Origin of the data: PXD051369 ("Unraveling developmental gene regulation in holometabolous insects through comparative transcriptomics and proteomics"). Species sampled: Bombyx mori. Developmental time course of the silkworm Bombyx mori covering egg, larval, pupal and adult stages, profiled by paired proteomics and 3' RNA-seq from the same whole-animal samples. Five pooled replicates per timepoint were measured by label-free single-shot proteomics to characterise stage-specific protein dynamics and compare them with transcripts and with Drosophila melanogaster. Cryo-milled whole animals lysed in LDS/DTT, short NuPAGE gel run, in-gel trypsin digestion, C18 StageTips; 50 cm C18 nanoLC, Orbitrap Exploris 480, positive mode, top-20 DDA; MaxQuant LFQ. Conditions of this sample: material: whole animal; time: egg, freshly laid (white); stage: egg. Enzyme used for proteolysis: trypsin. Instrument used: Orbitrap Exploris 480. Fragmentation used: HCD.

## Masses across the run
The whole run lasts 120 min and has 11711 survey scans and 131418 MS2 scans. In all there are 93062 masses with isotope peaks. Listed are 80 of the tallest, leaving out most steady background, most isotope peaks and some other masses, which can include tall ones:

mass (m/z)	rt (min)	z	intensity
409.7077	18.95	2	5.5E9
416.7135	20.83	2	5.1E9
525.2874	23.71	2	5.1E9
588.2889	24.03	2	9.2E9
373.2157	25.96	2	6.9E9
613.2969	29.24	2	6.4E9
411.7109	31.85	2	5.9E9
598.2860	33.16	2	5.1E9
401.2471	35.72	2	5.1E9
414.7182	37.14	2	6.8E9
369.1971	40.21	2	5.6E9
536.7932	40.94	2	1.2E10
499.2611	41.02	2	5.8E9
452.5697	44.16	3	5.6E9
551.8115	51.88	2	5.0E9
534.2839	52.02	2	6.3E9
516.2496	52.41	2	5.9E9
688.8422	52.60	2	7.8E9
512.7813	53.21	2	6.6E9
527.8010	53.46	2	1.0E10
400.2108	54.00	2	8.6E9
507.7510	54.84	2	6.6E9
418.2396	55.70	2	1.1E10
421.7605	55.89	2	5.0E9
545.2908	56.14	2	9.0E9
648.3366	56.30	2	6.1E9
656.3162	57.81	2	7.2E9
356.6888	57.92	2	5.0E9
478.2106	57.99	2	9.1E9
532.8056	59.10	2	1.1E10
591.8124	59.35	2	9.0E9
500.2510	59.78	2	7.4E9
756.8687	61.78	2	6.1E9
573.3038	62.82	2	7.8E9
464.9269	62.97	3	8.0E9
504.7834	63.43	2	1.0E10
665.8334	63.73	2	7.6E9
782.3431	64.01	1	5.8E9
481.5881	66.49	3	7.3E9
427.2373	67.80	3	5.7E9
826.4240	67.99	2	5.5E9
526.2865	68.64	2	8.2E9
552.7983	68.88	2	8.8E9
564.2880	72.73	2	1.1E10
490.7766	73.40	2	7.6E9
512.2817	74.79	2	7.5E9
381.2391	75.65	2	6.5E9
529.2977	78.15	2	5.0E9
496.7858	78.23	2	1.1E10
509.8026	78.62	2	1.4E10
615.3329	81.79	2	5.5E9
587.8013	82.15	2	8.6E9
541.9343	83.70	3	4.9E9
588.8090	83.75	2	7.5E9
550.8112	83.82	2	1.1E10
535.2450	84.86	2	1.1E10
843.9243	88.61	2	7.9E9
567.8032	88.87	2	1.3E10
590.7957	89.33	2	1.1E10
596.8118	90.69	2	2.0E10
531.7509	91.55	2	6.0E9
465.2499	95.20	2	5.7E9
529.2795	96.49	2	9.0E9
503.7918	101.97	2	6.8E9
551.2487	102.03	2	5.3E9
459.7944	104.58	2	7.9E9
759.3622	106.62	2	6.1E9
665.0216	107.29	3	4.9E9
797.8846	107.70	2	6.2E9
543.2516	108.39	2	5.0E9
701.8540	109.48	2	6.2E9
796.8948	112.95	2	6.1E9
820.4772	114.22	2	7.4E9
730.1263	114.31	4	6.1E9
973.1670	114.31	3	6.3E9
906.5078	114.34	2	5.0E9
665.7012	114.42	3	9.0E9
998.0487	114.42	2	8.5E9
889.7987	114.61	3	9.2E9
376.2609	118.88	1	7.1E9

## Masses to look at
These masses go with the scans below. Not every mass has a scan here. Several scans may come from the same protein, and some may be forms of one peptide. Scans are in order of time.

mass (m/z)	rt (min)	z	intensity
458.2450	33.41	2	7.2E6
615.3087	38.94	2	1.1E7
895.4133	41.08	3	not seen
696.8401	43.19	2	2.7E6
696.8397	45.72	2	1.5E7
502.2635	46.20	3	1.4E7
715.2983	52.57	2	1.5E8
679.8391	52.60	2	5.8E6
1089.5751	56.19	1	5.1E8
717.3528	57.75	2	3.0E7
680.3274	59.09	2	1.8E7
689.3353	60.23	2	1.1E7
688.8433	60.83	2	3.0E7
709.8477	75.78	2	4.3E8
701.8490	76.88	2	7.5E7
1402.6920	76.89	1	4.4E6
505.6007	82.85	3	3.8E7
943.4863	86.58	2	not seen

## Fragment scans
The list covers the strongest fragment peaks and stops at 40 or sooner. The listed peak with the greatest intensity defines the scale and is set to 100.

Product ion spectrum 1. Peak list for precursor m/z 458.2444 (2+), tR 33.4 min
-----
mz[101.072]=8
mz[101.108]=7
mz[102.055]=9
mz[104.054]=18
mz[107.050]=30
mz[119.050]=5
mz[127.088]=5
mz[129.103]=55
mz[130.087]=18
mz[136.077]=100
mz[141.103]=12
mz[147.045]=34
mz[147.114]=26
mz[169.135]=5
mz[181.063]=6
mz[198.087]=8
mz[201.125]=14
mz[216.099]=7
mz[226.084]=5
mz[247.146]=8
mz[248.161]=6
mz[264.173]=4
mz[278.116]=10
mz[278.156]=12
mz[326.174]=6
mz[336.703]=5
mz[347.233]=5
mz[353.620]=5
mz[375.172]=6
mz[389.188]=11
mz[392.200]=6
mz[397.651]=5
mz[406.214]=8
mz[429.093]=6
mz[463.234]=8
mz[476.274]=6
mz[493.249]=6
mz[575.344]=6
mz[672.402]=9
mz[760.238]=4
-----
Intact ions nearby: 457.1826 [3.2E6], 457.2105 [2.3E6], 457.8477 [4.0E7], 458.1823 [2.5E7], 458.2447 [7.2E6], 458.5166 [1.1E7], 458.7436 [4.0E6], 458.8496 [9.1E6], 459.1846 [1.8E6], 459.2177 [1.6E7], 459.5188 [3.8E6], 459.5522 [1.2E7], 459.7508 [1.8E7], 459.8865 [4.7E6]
Assignment: QDPVEVTK, probability 99%
Source protein: Vitellogenin (VG, Q27309)
Peak identities: 101.072 = a1, 101.108 = immonium K, 102.055 = immonium E, 129.103 = y1-H2O, 130.087 = y1-NH3, 147.114 = y1, 216.099 = a2, 226.084 = b2-H2O, 248.161 = y2, 336.703 = y6++, 347.233 = y3, 476.274 = y4, 575.344 = y5, 672.402 = y6

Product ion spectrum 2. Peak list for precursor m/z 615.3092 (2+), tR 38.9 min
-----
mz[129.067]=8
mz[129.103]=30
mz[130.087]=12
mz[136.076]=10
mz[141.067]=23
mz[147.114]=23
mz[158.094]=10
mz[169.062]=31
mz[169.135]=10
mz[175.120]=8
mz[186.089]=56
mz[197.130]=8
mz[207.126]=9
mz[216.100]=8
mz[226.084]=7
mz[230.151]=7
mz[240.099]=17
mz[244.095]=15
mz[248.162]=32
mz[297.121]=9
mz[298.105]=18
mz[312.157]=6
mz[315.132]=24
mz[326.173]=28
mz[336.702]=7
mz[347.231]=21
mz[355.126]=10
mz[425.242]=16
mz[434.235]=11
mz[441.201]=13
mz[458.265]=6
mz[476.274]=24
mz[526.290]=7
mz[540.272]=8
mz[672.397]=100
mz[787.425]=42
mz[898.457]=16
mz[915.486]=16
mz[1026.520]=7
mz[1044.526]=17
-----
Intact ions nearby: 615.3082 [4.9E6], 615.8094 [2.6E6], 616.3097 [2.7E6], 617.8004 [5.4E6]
Relative to scan 1, the neutral mass is about 314.13 Da heavier. Shared peaks include that scan's y1, y2, y3, y4, y6 and y6++.
Assignment: ANEQDPVEVTK, probability 99%
Source protein: Vitellogenin (VG, Q27309)
Peak identities: 129.103 = y1-H2O, 130.087 = y1-NH3, 147.114 = y1, 158.094 = a2, 169.062 = b2-NH3, 169.135 = internal-PV-CO, 186.089 = b2, 197.130 = internal-PV, 216.100 = internal-NE-CO, 226.084 = internal-NE-H2O, 230.151 = y2-H2O, 244.095 = internal-NE, 248.162 = y2, 297.121 = b3-H2O, 298.105 = b3-NH3, 312.157 = internal-DPV, 315.132 = b3, 326.173 = internal-PVE, 336.702 = y6++, 347.231 = y3, 425.242 = internal-PVEV, 441.201 = internal-DPVE, 458.265 = y4-H2O, 476.274 = y4, 526.290 = internal-PVEVT, 672.397 = y6, 787.425 = y7, 898.457 = y8-NH3, 915.486 = y8, 1026.520 = y9-H2O, 1044.526 = y9

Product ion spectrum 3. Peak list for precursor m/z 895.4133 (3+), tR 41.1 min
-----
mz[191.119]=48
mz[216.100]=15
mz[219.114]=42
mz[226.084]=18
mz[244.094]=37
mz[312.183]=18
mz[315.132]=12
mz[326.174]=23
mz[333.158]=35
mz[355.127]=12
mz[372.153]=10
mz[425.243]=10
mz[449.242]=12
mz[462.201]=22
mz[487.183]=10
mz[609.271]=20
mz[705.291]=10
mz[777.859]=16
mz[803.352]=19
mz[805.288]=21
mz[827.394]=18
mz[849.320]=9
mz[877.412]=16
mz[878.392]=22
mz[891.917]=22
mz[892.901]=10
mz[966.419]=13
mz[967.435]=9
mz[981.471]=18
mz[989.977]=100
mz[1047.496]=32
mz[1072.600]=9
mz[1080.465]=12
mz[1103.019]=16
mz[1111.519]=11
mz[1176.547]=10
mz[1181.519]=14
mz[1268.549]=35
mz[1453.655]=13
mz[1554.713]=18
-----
Assignment: FANEQDPVEVTK[Carboxymethyl]STNYGHC[Carbamidomethyl]HHR, probability 35%
Source protein: Vitellogenin (VG, Q27309), if the peptide is right
Peak identities: 191.119 = a2, 216.100 = internal-TN, 219.114 = b2, 226.084 = internal-NE-H2O, 244.094 = internal-NE, 312.183 = y2, 315.132 = internal-ANE, 326.174 = internal-PVE, 333.158 = b3, 372.153 = internal-NEQ, 425.243 = internal-PVEV, 449.242 = y3, 462.201 = b4, 487.183 = internal-NEQD, 609.271 = y4, 705.291 = b6, 803.352 = y6, 966.419 = y7, 981.471 = y16-H2O++, 1080.465 = y8, 1103.019 = y18-H2O++, 1111.519 = b10-H2O, 1176.547 = y19++, 1181.519 = y9, 1268.549 = y10

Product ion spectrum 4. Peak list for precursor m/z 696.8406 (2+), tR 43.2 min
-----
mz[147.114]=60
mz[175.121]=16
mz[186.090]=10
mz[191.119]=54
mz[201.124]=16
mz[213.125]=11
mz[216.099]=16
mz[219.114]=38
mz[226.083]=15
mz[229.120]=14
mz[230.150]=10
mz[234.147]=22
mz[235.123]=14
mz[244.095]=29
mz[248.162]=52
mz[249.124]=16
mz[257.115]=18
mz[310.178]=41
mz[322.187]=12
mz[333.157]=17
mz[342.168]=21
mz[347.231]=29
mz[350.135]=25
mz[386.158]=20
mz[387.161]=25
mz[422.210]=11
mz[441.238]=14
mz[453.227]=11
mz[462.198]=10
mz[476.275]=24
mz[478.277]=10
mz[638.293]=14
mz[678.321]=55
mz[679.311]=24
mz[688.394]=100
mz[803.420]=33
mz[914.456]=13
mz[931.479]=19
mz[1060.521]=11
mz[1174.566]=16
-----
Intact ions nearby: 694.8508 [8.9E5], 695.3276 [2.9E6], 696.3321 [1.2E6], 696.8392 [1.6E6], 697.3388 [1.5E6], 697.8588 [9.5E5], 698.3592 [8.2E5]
Against scan 2, this peptide measures about 163.06 Da heavier. Recurring here: scan 2's y1, y2, y3 and y4.
Assignment: FANEQDP[Oxidation]VEVTK, probability 75%
Source protein: Vitellogenin (VG, Q27309), if the peptide is right
Peak identities: 147.114 = y1, 186.090 = internal-AN, 191.119 = a2, 201.124 = internal-VT, 213.125 = internal-P[Oxidation]V, 216.099 = internal-NE-CO, 219.114 = b2, 226.083 = internal-NE-H2O, 229.120 = internal-VE, 230.150 = y2-H2O, 244.095 = internal-NE, 248.162 = y2, 333.157 = b3, 342.168 = internal-P[Oxidation]VE, 347.231 = y3, 441.238 = internal-P[Oxidation]VEV, 462.198 = b4, 476.275 = y4, 688.394 = y6, 803.420 = y7, 914.456 = y8-NH3, 931.479 = y8, 1060.521 = y9, 1174.566 = y10

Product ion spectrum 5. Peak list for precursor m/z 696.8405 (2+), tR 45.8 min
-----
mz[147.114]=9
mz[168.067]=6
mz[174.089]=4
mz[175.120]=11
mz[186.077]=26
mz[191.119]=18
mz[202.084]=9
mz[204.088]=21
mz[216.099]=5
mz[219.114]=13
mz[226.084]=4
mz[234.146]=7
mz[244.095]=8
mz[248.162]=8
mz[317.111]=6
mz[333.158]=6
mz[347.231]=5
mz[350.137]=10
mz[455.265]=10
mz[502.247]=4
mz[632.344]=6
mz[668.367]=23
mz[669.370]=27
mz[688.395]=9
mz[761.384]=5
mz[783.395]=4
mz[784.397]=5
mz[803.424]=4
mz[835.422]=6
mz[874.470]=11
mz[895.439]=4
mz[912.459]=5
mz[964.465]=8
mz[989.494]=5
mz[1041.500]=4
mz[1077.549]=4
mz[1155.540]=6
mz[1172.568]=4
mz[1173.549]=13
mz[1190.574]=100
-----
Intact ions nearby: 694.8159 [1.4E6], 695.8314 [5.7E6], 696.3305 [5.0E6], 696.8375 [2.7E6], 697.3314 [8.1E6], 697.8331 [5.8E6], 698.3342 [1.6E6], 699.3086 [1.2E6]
Relative to scan 2, this peptide measures about 163.06 Da heavier. Recurring here: scan 2's y1, y2 and y3.
Assignment: FANEQDP[Oxidation]VEVTK, probability 70%
Source protein: Vitellogenin (VG, Q27309), if the peptide is right
Peak identities: 147.114 = y1, 191.119 = a2, 219.114 = b2, 248.162 = y2, 333.158 = b3, 347.231 = y3, 688.395 = y6, 803.424 = y7

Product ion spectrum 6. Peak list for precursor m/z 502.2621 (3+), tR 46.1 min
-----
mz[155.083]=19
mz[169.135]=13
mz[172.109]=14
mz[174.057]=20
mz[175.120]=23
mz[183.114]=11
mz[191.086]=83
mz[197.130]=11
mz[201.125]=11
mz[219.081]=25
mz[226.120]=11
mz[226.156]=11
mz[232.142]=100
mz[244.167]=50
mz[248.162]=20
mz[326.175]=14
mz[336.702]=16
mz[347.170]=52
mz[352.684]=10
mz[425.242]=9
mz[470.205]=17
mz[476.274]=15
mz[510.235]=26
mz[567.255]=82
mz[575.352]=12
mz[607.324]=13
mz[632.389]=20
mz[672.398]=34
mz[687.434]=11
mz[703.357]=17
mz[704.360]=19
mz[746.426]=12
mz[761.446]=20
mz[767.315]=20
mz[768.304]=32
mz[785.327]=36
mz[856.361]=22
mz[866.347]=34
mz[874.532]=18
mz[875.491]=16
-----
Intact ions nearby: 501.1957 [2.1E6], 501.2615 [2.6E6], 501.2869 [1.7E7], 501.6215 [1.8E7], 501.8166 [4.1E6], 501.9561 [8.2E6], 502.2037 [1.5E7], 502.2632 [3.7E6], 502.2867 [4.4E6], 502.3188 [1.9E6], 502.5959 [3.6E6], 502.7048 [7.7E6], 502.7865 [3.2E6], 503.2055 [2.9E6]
Assignment: KFANEQDPVEVTK, probability 35%
Source protein: Vitellogenin (VG, Q27309), if the peptide is right
Peak identities: 248.162 = y2, 336.702 = y6++, 476.274 = y4, 672.398 = y6

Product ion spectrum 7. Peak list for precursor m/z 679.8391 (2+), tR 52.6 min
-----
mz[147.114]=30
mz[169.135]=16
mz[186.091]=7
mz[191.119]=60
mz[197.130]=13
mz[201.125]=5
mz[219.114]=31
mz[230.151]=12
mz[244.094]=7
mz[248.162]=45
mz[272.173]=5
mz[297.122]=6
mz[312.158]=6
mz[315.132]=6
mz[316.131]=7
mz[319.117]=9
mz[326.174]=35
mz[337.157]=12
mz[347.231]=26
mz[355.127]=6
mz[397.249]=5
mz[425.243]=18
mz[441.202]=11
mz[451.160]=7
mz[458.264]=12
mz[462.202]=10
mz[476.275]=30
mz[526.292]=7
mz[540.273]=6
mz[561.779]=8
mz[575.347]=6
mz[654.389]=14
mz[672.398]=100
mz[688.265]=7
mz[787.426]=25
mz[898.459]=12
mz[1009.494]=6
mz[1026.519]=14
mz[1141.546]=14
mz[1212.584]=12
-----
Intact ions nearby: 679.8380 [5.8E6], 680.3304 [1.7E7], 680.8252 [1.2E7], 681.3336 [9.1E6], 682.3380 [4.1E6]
Compared with scan 2, this peptide measures about 129.06 Da heavier. The peaks in common include scan 2's y1, y2, y3, y4, y6 and y7.
Assignment: FANE[Dehydrated]QDPVEVTK, probability 85%
Source protein: Vitellogenin (VG, Q27309)
Peak identities: 147.114 = y1, 169.135 = internal-PV-CO, 186.091 = internal-AN, 191.119 = a2, 197.130 = internal-PV, 201.125 = internal-VT, 219.114 = b2, 230.151 = y2-H2O, 244.094 = internal-QD, 248.162 = y2, 297.122 = internal-ANE[Dehydrated], 312.158 = internal-DPV, 316.131 = b3-NH3, 326.174 = internal-PVE, 347.231 = y3, 355.127 = internal-E[Dehydrated]QD, 425.243 = internal-PVEV, 441.202 = internal-DPVE, 458.264 = y4-H2O, 476.275 = y4, 526.292 = internal-PVEVT, 561.779 = y10-H2O++, 575.347 = y5, 654.389 = y6-H2O, 672.398 = y6, 787.426 = y7, 898.459 = y8-NH3, 1009.494 = y9-NH3, 1026.519 = y9

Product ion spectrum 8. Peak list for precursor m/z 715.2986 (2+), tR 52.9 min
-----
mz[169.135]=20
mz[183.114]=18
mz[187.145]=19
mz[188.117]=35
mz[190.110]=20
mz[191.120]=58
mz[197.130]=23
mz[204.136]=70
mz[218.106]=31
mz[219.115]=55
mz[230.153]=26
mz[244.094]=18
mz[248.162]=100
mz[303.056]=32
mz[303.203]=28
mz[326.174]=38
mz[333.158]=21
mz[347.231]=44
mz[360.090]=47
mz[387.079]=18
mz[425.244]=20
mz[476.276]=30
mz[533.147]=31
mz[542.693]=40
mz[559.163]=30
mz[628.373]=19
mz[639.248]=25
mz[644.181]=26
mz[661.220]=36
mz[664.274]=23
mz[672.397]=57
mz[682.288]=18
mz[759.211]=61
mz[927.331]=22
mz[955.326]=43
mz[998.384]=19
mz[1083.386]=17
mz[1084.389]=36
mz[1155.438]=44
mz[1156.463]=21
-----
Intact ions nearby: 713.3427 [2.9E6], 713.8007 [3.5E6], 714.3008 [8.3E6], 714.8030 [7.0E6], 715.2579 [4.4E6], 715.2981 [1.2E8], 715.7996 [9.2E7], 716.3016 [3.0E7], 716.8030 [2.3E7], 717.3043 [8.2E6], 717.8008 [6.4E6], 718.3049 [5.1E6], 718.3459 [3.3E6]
Against scan 7, the neutral mass is about 70.92 Da heavier. The peaks in common include scan 7's b2, y2, y3, y4 and y6.
Assignment: FANEQDPVEVTK + an iron(III) ion in place of three protons (+52.911 Da) (site open), probability 90%
Source protein: Vitellogenin (VG, Q27309)
Peak identities: 191.120 = a2, 219.115 = b2, 230.153 = y2-H2O, 248.162 = y2, 326.174 = internal-PVE, 333.158 = b3, 347.231 = y3, 425.244 = internal-PVEV, 476.276 = y4, 672.397 = y6

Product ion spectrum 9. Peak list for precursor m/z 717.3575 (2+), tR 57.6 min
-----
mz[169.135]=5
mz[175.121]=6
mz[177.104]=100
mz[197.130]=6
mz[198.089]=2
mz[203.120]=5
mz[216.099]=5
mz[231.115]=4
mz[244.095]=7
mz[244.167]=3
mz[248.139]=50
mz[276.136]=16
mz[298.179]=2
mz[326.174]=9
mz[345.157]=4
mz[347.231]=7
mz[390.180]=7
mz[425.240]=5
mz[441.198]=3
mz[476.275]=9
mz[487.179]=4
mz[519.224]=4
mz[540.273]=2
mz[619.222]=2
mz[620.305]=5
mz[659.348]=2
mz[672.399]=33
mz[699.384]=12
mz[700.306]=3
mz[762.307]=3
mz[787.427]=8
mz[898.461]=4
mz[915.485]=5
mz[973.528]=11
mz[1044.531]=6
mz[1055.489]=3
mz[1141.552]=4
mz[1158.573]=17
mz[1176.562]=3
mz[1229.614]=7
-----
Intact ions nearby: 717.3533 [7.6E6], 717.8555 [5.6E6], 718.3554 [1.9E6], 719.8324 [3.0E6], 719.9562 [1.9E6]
Relative to scan 8, the neutral mass is about 4.12 Da heavier. The peaks in common include scan 8's y3, y4 and y6.
Assignment: [Carbamidomethyl]-FANEQDPVEVTK, probability 85%
Source protein: Vitellogenin (VG, Q27309)
Peak identities: 169.135 = internal-PV-CO, 177.104 = a1, 197.130 = internal-PV, 216.099 = internal-NE-CO, 244.095 = internal-NE, 248.139 = a2, 276.136 = b2, 326.174 = internal-PVE, 347.231 = y3, 390.180 = b3, 425.240 = internal-PVEV, 441.198 = internal-DPVE, 476.275 = y4, 487.179 = internal-NEQD, 519.224 = b4, 672.399 = y6, 762.307 = b6, 787.427 = y7, 898.461 = y8-NH3, 915.485 = y8, 1044.531 = y9, 1141.552 = y10-NH3, 1158.573 = y10, 1229.614 = y11

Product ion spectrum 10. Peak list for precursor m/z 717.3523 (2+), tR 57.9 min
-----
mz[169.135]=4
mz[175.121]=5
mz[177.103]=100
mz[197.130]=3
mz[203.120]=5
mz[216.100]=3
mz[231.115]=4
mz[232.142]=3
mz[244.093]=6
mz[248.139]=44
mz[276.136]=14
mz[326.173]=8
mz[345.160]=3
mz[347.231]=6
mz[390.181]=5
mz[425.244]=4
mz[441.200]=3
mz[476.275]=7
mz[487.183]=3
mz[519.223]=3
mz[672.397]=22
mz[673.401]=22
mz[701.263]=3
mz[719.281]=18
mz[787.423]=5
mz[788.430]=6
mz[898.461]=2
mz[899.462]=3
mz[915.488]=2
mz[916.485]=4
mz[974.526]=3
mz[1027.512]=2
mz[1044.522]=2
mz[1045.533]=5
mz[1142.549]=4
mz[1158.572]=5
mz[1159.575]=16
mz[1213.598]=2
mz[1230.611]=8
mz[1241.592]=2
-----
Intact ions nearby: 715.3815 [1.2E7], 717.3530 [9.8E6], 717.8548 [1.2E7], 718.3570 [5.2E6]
Same precursor as scan 9 and at about the same time. The peaks in common include that scan's b4, y3, y4, y6, y7, y8, y9 and y10.
Assignment: [Carbamidomethyl]-FANEQDPVEVTK, probability 70%
Source protein: Vitellogenin (VG, Q27309), if the peptide is right
Peak identities: 169.135 = internal-PV-CO, 177.103 = a1, 197.130 = internal-PV, 216.100 = internal-NE-CO, 244.093 = internal-NE, 248.139 = a2, 276.136 = b2, 326.173 = internal-PVE, 347.231 = y3, 390.181 = b3, 425.244 = internal-PVEV, 441.200 = internal-DPVE, 476.275 = y4, 487.183 = internal-NEQD, 519.223 = b4, 672.397 = y6, 787.423 = y7, 898.461 = y8-NH3, 915.488 = y8, 1044.522 = y9, 1158.572 = y10

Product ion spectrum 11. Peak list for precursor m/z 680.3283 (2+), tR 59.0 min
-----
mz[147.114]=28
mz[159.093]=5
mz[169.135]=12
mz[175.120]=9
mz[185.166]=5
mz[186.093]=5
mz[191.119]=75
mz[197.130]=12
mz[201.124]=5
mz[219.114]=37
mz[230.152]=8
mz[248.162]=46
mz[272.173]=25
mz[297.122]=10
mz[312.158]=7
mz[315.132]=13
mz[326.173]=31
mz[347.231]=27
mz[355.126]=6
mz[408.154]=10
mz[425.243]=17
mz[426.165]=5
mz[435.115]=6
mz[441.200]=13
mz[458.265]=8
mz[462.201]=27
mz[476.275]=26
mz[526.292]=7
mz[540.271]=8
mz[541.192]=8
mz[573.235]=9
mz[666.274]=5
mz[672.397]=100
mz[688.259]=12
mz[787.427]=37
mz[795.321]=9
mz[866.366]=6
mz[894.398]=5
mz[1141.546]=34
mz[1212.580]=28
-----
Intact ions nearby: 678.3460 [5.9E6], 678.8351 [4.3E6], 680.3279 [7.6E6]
Compared with scan 9, this peptide measures about 74.06 Da lighter. Shared peaks include that scan's y3, y4, y6 and y7. Moved by the same mass: scan 9's b6 to 688.259.
Assignment: FANEQ[Ammonia-loss]DPVEVTK, probability 80% or FAN[Ammonia-loss]EQDPVEVTK, probability 10%
Source protein: Vitellogenin (VG, Q27309)
Peak identities (best match): 147.114 = y1, 169.135 = internal-PV-CO, 191.119 = a2, 197.130 = internal-PV, 201.124 = internal-VT, 219.114 = b2, 230.152 = y2-H2O, 248.162 = y2, 297.122 = internal-ANE-H2O, 312.158 = internal-DPV, 315.132 = internal-ANE, 326.173 = internal-PVE, 347.231 = y3, 355.126 = internal-NEQ[Ammonia-loss], 425.243 = internal-PVEV, 426.165 = internal-ANEQ[Ammonia-loss], 441.200 = internal-DPVE, 458.265 = y4-H2O, 462.201 = b4, 476.275 = y4, 526.292 = internal-PVEVT, 573.235 = b5, 672.397 = y6, 688.259 = b6, 787.427 = y7, 866.366 = b8-H2O, 1141.546 = y10, 1212.580 = y11

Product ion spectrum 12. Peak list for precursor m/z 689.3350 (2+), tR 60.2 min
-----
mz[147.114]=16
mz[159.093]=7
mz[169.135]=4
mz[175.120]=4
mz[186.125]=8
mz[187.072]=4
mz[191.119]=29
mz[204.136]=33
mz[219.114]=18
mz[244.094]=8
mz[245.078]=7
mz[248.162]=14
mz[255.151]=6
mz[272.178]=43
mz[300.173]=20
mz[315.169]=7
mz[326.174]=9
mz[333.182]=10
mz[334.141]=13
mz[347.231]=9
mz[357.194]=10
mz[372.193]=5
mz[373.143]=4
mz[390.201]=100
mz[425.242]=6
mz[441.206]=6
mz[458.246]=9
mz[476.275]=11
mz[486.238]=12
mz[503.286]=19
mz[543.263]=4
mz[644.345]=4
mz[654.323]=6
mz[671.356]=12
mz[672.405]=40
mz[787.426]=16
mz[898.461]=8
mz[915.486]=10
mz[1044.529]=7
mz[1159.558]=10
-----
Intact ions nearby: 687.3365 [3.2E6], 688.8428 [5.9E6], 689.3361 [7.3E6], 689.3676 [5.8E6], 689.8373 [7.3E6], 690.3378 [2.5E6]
Relative to scan 9, this peptide measures about 56.04 Da lighter. Recurring here: scan 9's y3, y4, y7, y8 and y9. Moved by the same mass: scan 9's b3 to 334.141.
Assignment: FAN[Deamidated]EQDPVEVTK, probability 99%
Source protein: Vitellogenin (VG, Q27309)
Peak identities: 147.114 = y1, 191.119 = a2, 219.114 = b2, 248.162 = y2, 326.174 = internal-PVE, 334.141 = b3, 347.231 = y3, 425.242 = internal-PVEV, 458.246 = y8++, 476.275 = y4, 787.426 = y7, 898.461 = y8-NH3, 915.486 = y8, 1044.529 = y9, 1159.558 = y10

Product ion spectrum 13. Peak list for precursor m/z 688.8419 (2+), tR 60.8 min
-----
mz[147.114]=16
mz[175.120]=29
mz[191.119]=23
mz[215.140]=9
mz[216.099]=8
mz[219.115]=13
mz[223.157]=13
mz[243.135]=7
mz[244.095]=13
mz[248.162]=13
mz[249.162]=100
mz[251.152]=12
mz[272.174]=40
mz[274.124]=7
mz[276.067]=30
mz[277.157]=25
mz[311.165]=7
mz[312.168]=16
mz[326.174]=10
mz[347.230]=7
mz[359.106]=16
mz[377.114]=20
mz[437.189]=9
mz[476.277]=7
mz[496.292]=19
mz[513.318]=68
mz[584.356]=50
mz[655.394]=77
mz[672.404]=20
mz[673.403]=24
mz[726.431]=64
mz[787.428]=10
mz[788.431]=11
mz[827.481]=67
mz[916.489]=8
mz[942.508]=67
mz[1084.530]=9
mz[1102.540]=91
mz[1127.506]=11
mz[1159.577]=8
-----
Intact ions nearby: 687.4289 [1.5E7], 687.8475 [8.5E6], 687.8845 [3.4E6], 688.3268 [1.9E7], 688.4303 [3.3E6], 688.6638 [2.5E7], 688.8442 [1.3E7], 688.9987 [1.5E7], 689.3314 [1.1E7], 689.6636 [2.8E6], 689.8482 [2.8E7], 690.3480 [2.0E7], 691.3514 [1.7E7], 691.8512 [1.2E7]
Against scan 9, the neutral mass is about 57.03 Da lighter. The peaks in common include scan 9's y3, y4, y6 and y7.
Assignment: FANEQDPVEVTK, probability 90%
Source protein: Vitellogenin (VG, Q27309)
Peak identities: 147.114 = y1, 191.119 = a2, 219.115 = b2, 248.162 = y2, 347.230 = y3, 476.277 = y4, 672.404 = y6, 787.428 = y7

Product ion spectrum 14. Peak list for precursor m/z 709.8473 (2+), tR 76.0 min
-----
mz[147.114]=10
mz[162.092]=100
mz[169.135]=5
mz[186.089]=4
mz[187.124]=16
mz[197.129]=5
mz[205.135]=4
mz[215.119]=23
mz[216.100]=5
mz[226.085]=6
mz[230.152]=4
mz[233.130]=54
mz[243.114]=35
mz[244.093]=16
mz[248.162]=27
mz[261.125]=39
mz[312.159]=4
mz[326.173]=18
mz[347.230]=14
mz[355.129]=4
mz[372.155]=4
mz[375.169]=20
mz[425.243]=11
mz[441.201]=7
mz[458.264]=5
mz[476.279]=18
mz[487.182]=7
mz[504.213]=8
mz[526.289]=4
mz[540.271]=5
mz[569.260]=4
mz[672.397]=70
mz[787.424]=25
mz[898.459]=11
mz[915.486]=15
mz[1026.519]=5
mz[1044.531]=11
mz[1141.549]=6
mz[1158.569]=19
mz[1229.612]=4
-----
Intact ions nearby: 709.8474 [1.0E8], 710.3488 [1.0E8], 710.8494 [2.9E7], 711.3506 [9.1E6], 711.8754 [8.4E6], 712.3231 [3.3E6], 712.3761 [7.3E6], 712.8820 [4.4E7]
Compared with scan 9, this peptide measures about 15.02 Da lighter. Shared peaks include scan 9's y3, y4, y6, y7, y8, y9, y10 and y11. Moved by the same mass: that scan's b3 to 375.169, b4 to 504.213.
Assignment: [Acetyl]-FANEQDPVEVTK, probability 80%
Source protein: Vitellogenin (VG, Q27309), if the peptide is right
Peak identities: 147.114 = y1, 162.092 = a1, 169.135 = internal-PV-CO, 186.089 = internal-AN, 197.129 = internal-PV, 216.100 = internal-NE-CO, 226.085 = internal-NE-H2O, 230.152 = y2-H2O, 233.130 = a2, 243.114 = b2-H2O, 244.093 = internal-NE, 248.162 = y2, 261.125 = b2, 312.159 = internal-DPV, 326.173 = internal-PVE, 347.230 = y3, 372.155 = internal-NEQ, 375.169 = b3, 425.243 = internal-PVEV, 441.201 = internal-DPVE, 458.264 = y4-H2O, 476.279 = y4, 487.182 = b4-NH3, 504.213 = b4, 526.289 = internal-PVEVT, 672.397 = y6, 787.424 = y7, 898.459 = y8-NH3, 915.486 = y8, 1026.519 = y9-H2O, 1044.531 = y9, 1141.549 = y10-NH3, 1158.569 = y10, 1229.612 = y11

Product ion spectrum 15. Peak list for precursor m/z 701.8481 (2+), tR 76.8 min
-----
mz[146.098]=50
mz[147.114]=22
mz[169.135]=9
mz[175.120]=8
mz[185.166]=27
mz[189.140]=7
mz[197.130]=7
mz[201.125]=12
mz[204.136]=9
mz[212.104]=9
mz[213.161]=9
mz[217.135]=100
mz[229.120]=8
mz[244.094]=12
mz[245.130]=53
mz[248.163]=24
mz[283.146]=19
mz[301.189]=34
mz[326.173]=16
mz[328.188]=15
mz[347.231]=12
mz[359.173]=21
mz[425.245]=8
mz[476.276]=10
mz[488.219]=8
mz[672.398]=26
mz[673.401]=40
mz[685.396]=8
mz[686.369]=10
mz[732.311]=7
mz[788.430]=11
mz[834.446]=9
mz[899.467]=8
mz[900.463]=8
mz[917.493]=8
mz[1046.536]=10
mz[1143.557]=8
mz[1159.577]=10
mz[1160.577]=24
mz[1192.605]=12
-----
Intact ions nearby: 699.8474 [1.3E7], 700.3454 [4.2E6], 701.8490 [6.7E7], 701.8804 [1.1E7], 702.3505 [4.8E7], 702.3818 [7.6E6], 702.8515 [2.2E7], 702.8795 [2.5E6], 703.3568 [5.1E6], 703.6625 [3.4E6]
Against scan 13, the neutral mass is about 26.01 Da heavier. Recurring here: that scan's y1, y2, y3, y4 and y6. Shifted by that mass: scan 13's b2 to 245.130.
Assignment: [Delta:H(2)C(2)]-FANEQDPVEVTK, probability 90%
Source protein: Vitellogenin (VG, Q27309)
Peak identities: 146.098 = a1, 147.114 = y1, 169.135 = internal-PV-CO, 197.130 = internal-PV, 201.125 = internal-VT, 217.135 = a2, 229.120 = internal-VE, 244.094 = internal-NE, 245.130 = b2, 248.163 = y2, 326.173 = internal-PVE, 328.188 = y6-NH3++, 347.231 = y3, 359.173 = b3, 425.245 = internal-PVEV, 476.276 = y4, 488.219 = b4, 672.398 = y6

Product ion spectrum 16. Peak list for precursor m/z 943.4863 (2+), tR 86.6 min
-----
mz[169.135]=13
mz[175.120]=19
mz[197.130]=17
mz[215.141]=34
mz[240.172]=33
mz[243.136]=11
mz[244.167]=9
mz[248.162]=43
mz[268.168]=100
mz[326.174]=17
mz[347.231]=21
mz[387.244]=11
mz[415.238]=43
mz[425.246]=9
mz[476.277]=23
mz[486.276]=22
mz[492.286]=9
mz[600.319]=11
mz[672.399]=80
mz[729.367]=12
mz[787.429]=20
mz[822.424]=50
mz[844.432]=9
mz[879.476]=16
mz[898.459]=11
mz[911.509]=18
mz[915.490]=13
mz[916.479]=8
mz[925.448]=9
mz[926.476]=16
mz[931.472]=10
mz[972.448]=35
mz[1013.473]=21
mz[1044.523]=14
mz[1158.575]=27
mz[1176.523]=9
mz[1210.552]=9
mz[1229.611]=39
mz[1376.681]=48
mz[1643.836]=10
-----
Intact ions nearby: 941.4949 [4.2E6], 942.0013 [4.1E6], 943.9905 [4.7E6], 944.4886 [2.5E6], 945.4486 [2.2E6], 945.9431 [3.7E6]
Compared with scan 9, this peptide measures about 452.26 Da heavier. Shared peaks include scan 9's y3, y4, y6, y7, y8, y9, y10 and y11.
Assignment: ELPK[Acetyl]FANEQDPVEVTK, probability 90%
Source protein: Vitellogenin (VG, Q27309)
Peak identities: 169.135 = internal-PV-CO, 197.130 = internal-PV, 215.141 = a2, 240.172 = internal-PK[Acetyl]-CO, 243.136 = b2, 248.162 = y2, 268.168 = internal-PK[Acetyl], 326.174 = internal-PVE, 347.231 = y3, 415.238 = internal-PK[Acetyl]F, 425.246 = internal-PVEV, 476.277 = y4, 486.276 = internal-PK[Acetyl]FA, 492.286 = b4-H2O, 600.319 = internal-PK[Acetyl]FAN, 672.399 = y6, 729.367 = internal-PK[Acetyl]FANE, 787.429 = y7, 822.424 = y14++, 898.459 = y8-NH3, 915.490 = y8, 1044.523 = y9, 1158.575 = y10, 1229.611 = y11, 1376.681 = y12, 1643.836 = y14

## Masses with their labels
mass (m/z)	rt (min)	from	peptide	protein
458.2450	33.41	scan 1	QDPVEVTK	VG
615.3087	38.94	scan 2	ANEQDPVEVTK	VG
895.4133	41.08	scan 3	FANEQDPVEVTK[Carboxymethyl]STNYGHC[Carbamidomethyl]HHR (only a guess)	VG, if the peptide is right
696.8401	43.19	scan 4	FANEQDP[Oxidation]VEVTK (uncertain)	VG, if the peptide is right
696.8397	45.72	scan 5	FANEQDP[Oxidation]VEVTK (uncertain)	VG, if the peptide is right
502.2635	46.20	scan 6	KFANEQDPVEVTK (only a guess)	VG, if the peptide is right
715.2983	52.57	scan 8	FANEQDPVEVTK and an iron(III) ion in place of three protons (+52.911 Da), position not fixed by the fragments	VG
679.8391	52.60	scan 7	FANE[Dehydrated]QDPVEVTK	VG
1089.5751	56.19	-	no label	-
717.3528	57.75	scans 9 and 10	[Carbamidomethyl]-FANEQDPVEVTK	VG
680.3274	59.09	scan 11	FANEQ[Ammonia-loss]DPVEVTK (site uncertain)	VG
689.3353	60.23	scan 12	FAN[Deamidated]EQDPVEVTK	VG
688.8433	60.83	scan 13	FANEQDPVEVTK	VG
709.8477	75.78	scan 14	[Acetyl]-FANEQDPVEVTK (uncertain)	VG, if the peptide is right
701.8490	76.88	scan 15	[Delta:H(2)C(2)]-FANEQDPVEVTK	VG
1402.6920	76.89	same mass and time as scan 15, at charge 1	[Delta:H(2)C(2)]-FANEQDPVEVTK	VG
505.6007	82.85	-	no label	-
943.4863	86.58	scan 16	ELPK[Acetyl]FANEQDPVEVTK	VG

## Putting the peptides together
- Scans 1, 2, 7, 8, 9, 11, 12, 13, 15 and 16: 4 peptides of Vitellogenin (VG, Q27309). These scans cover residues 200-215 of its 1782 residues. Scans 3, 4, 5, 6, 10 and 14 may belong here too.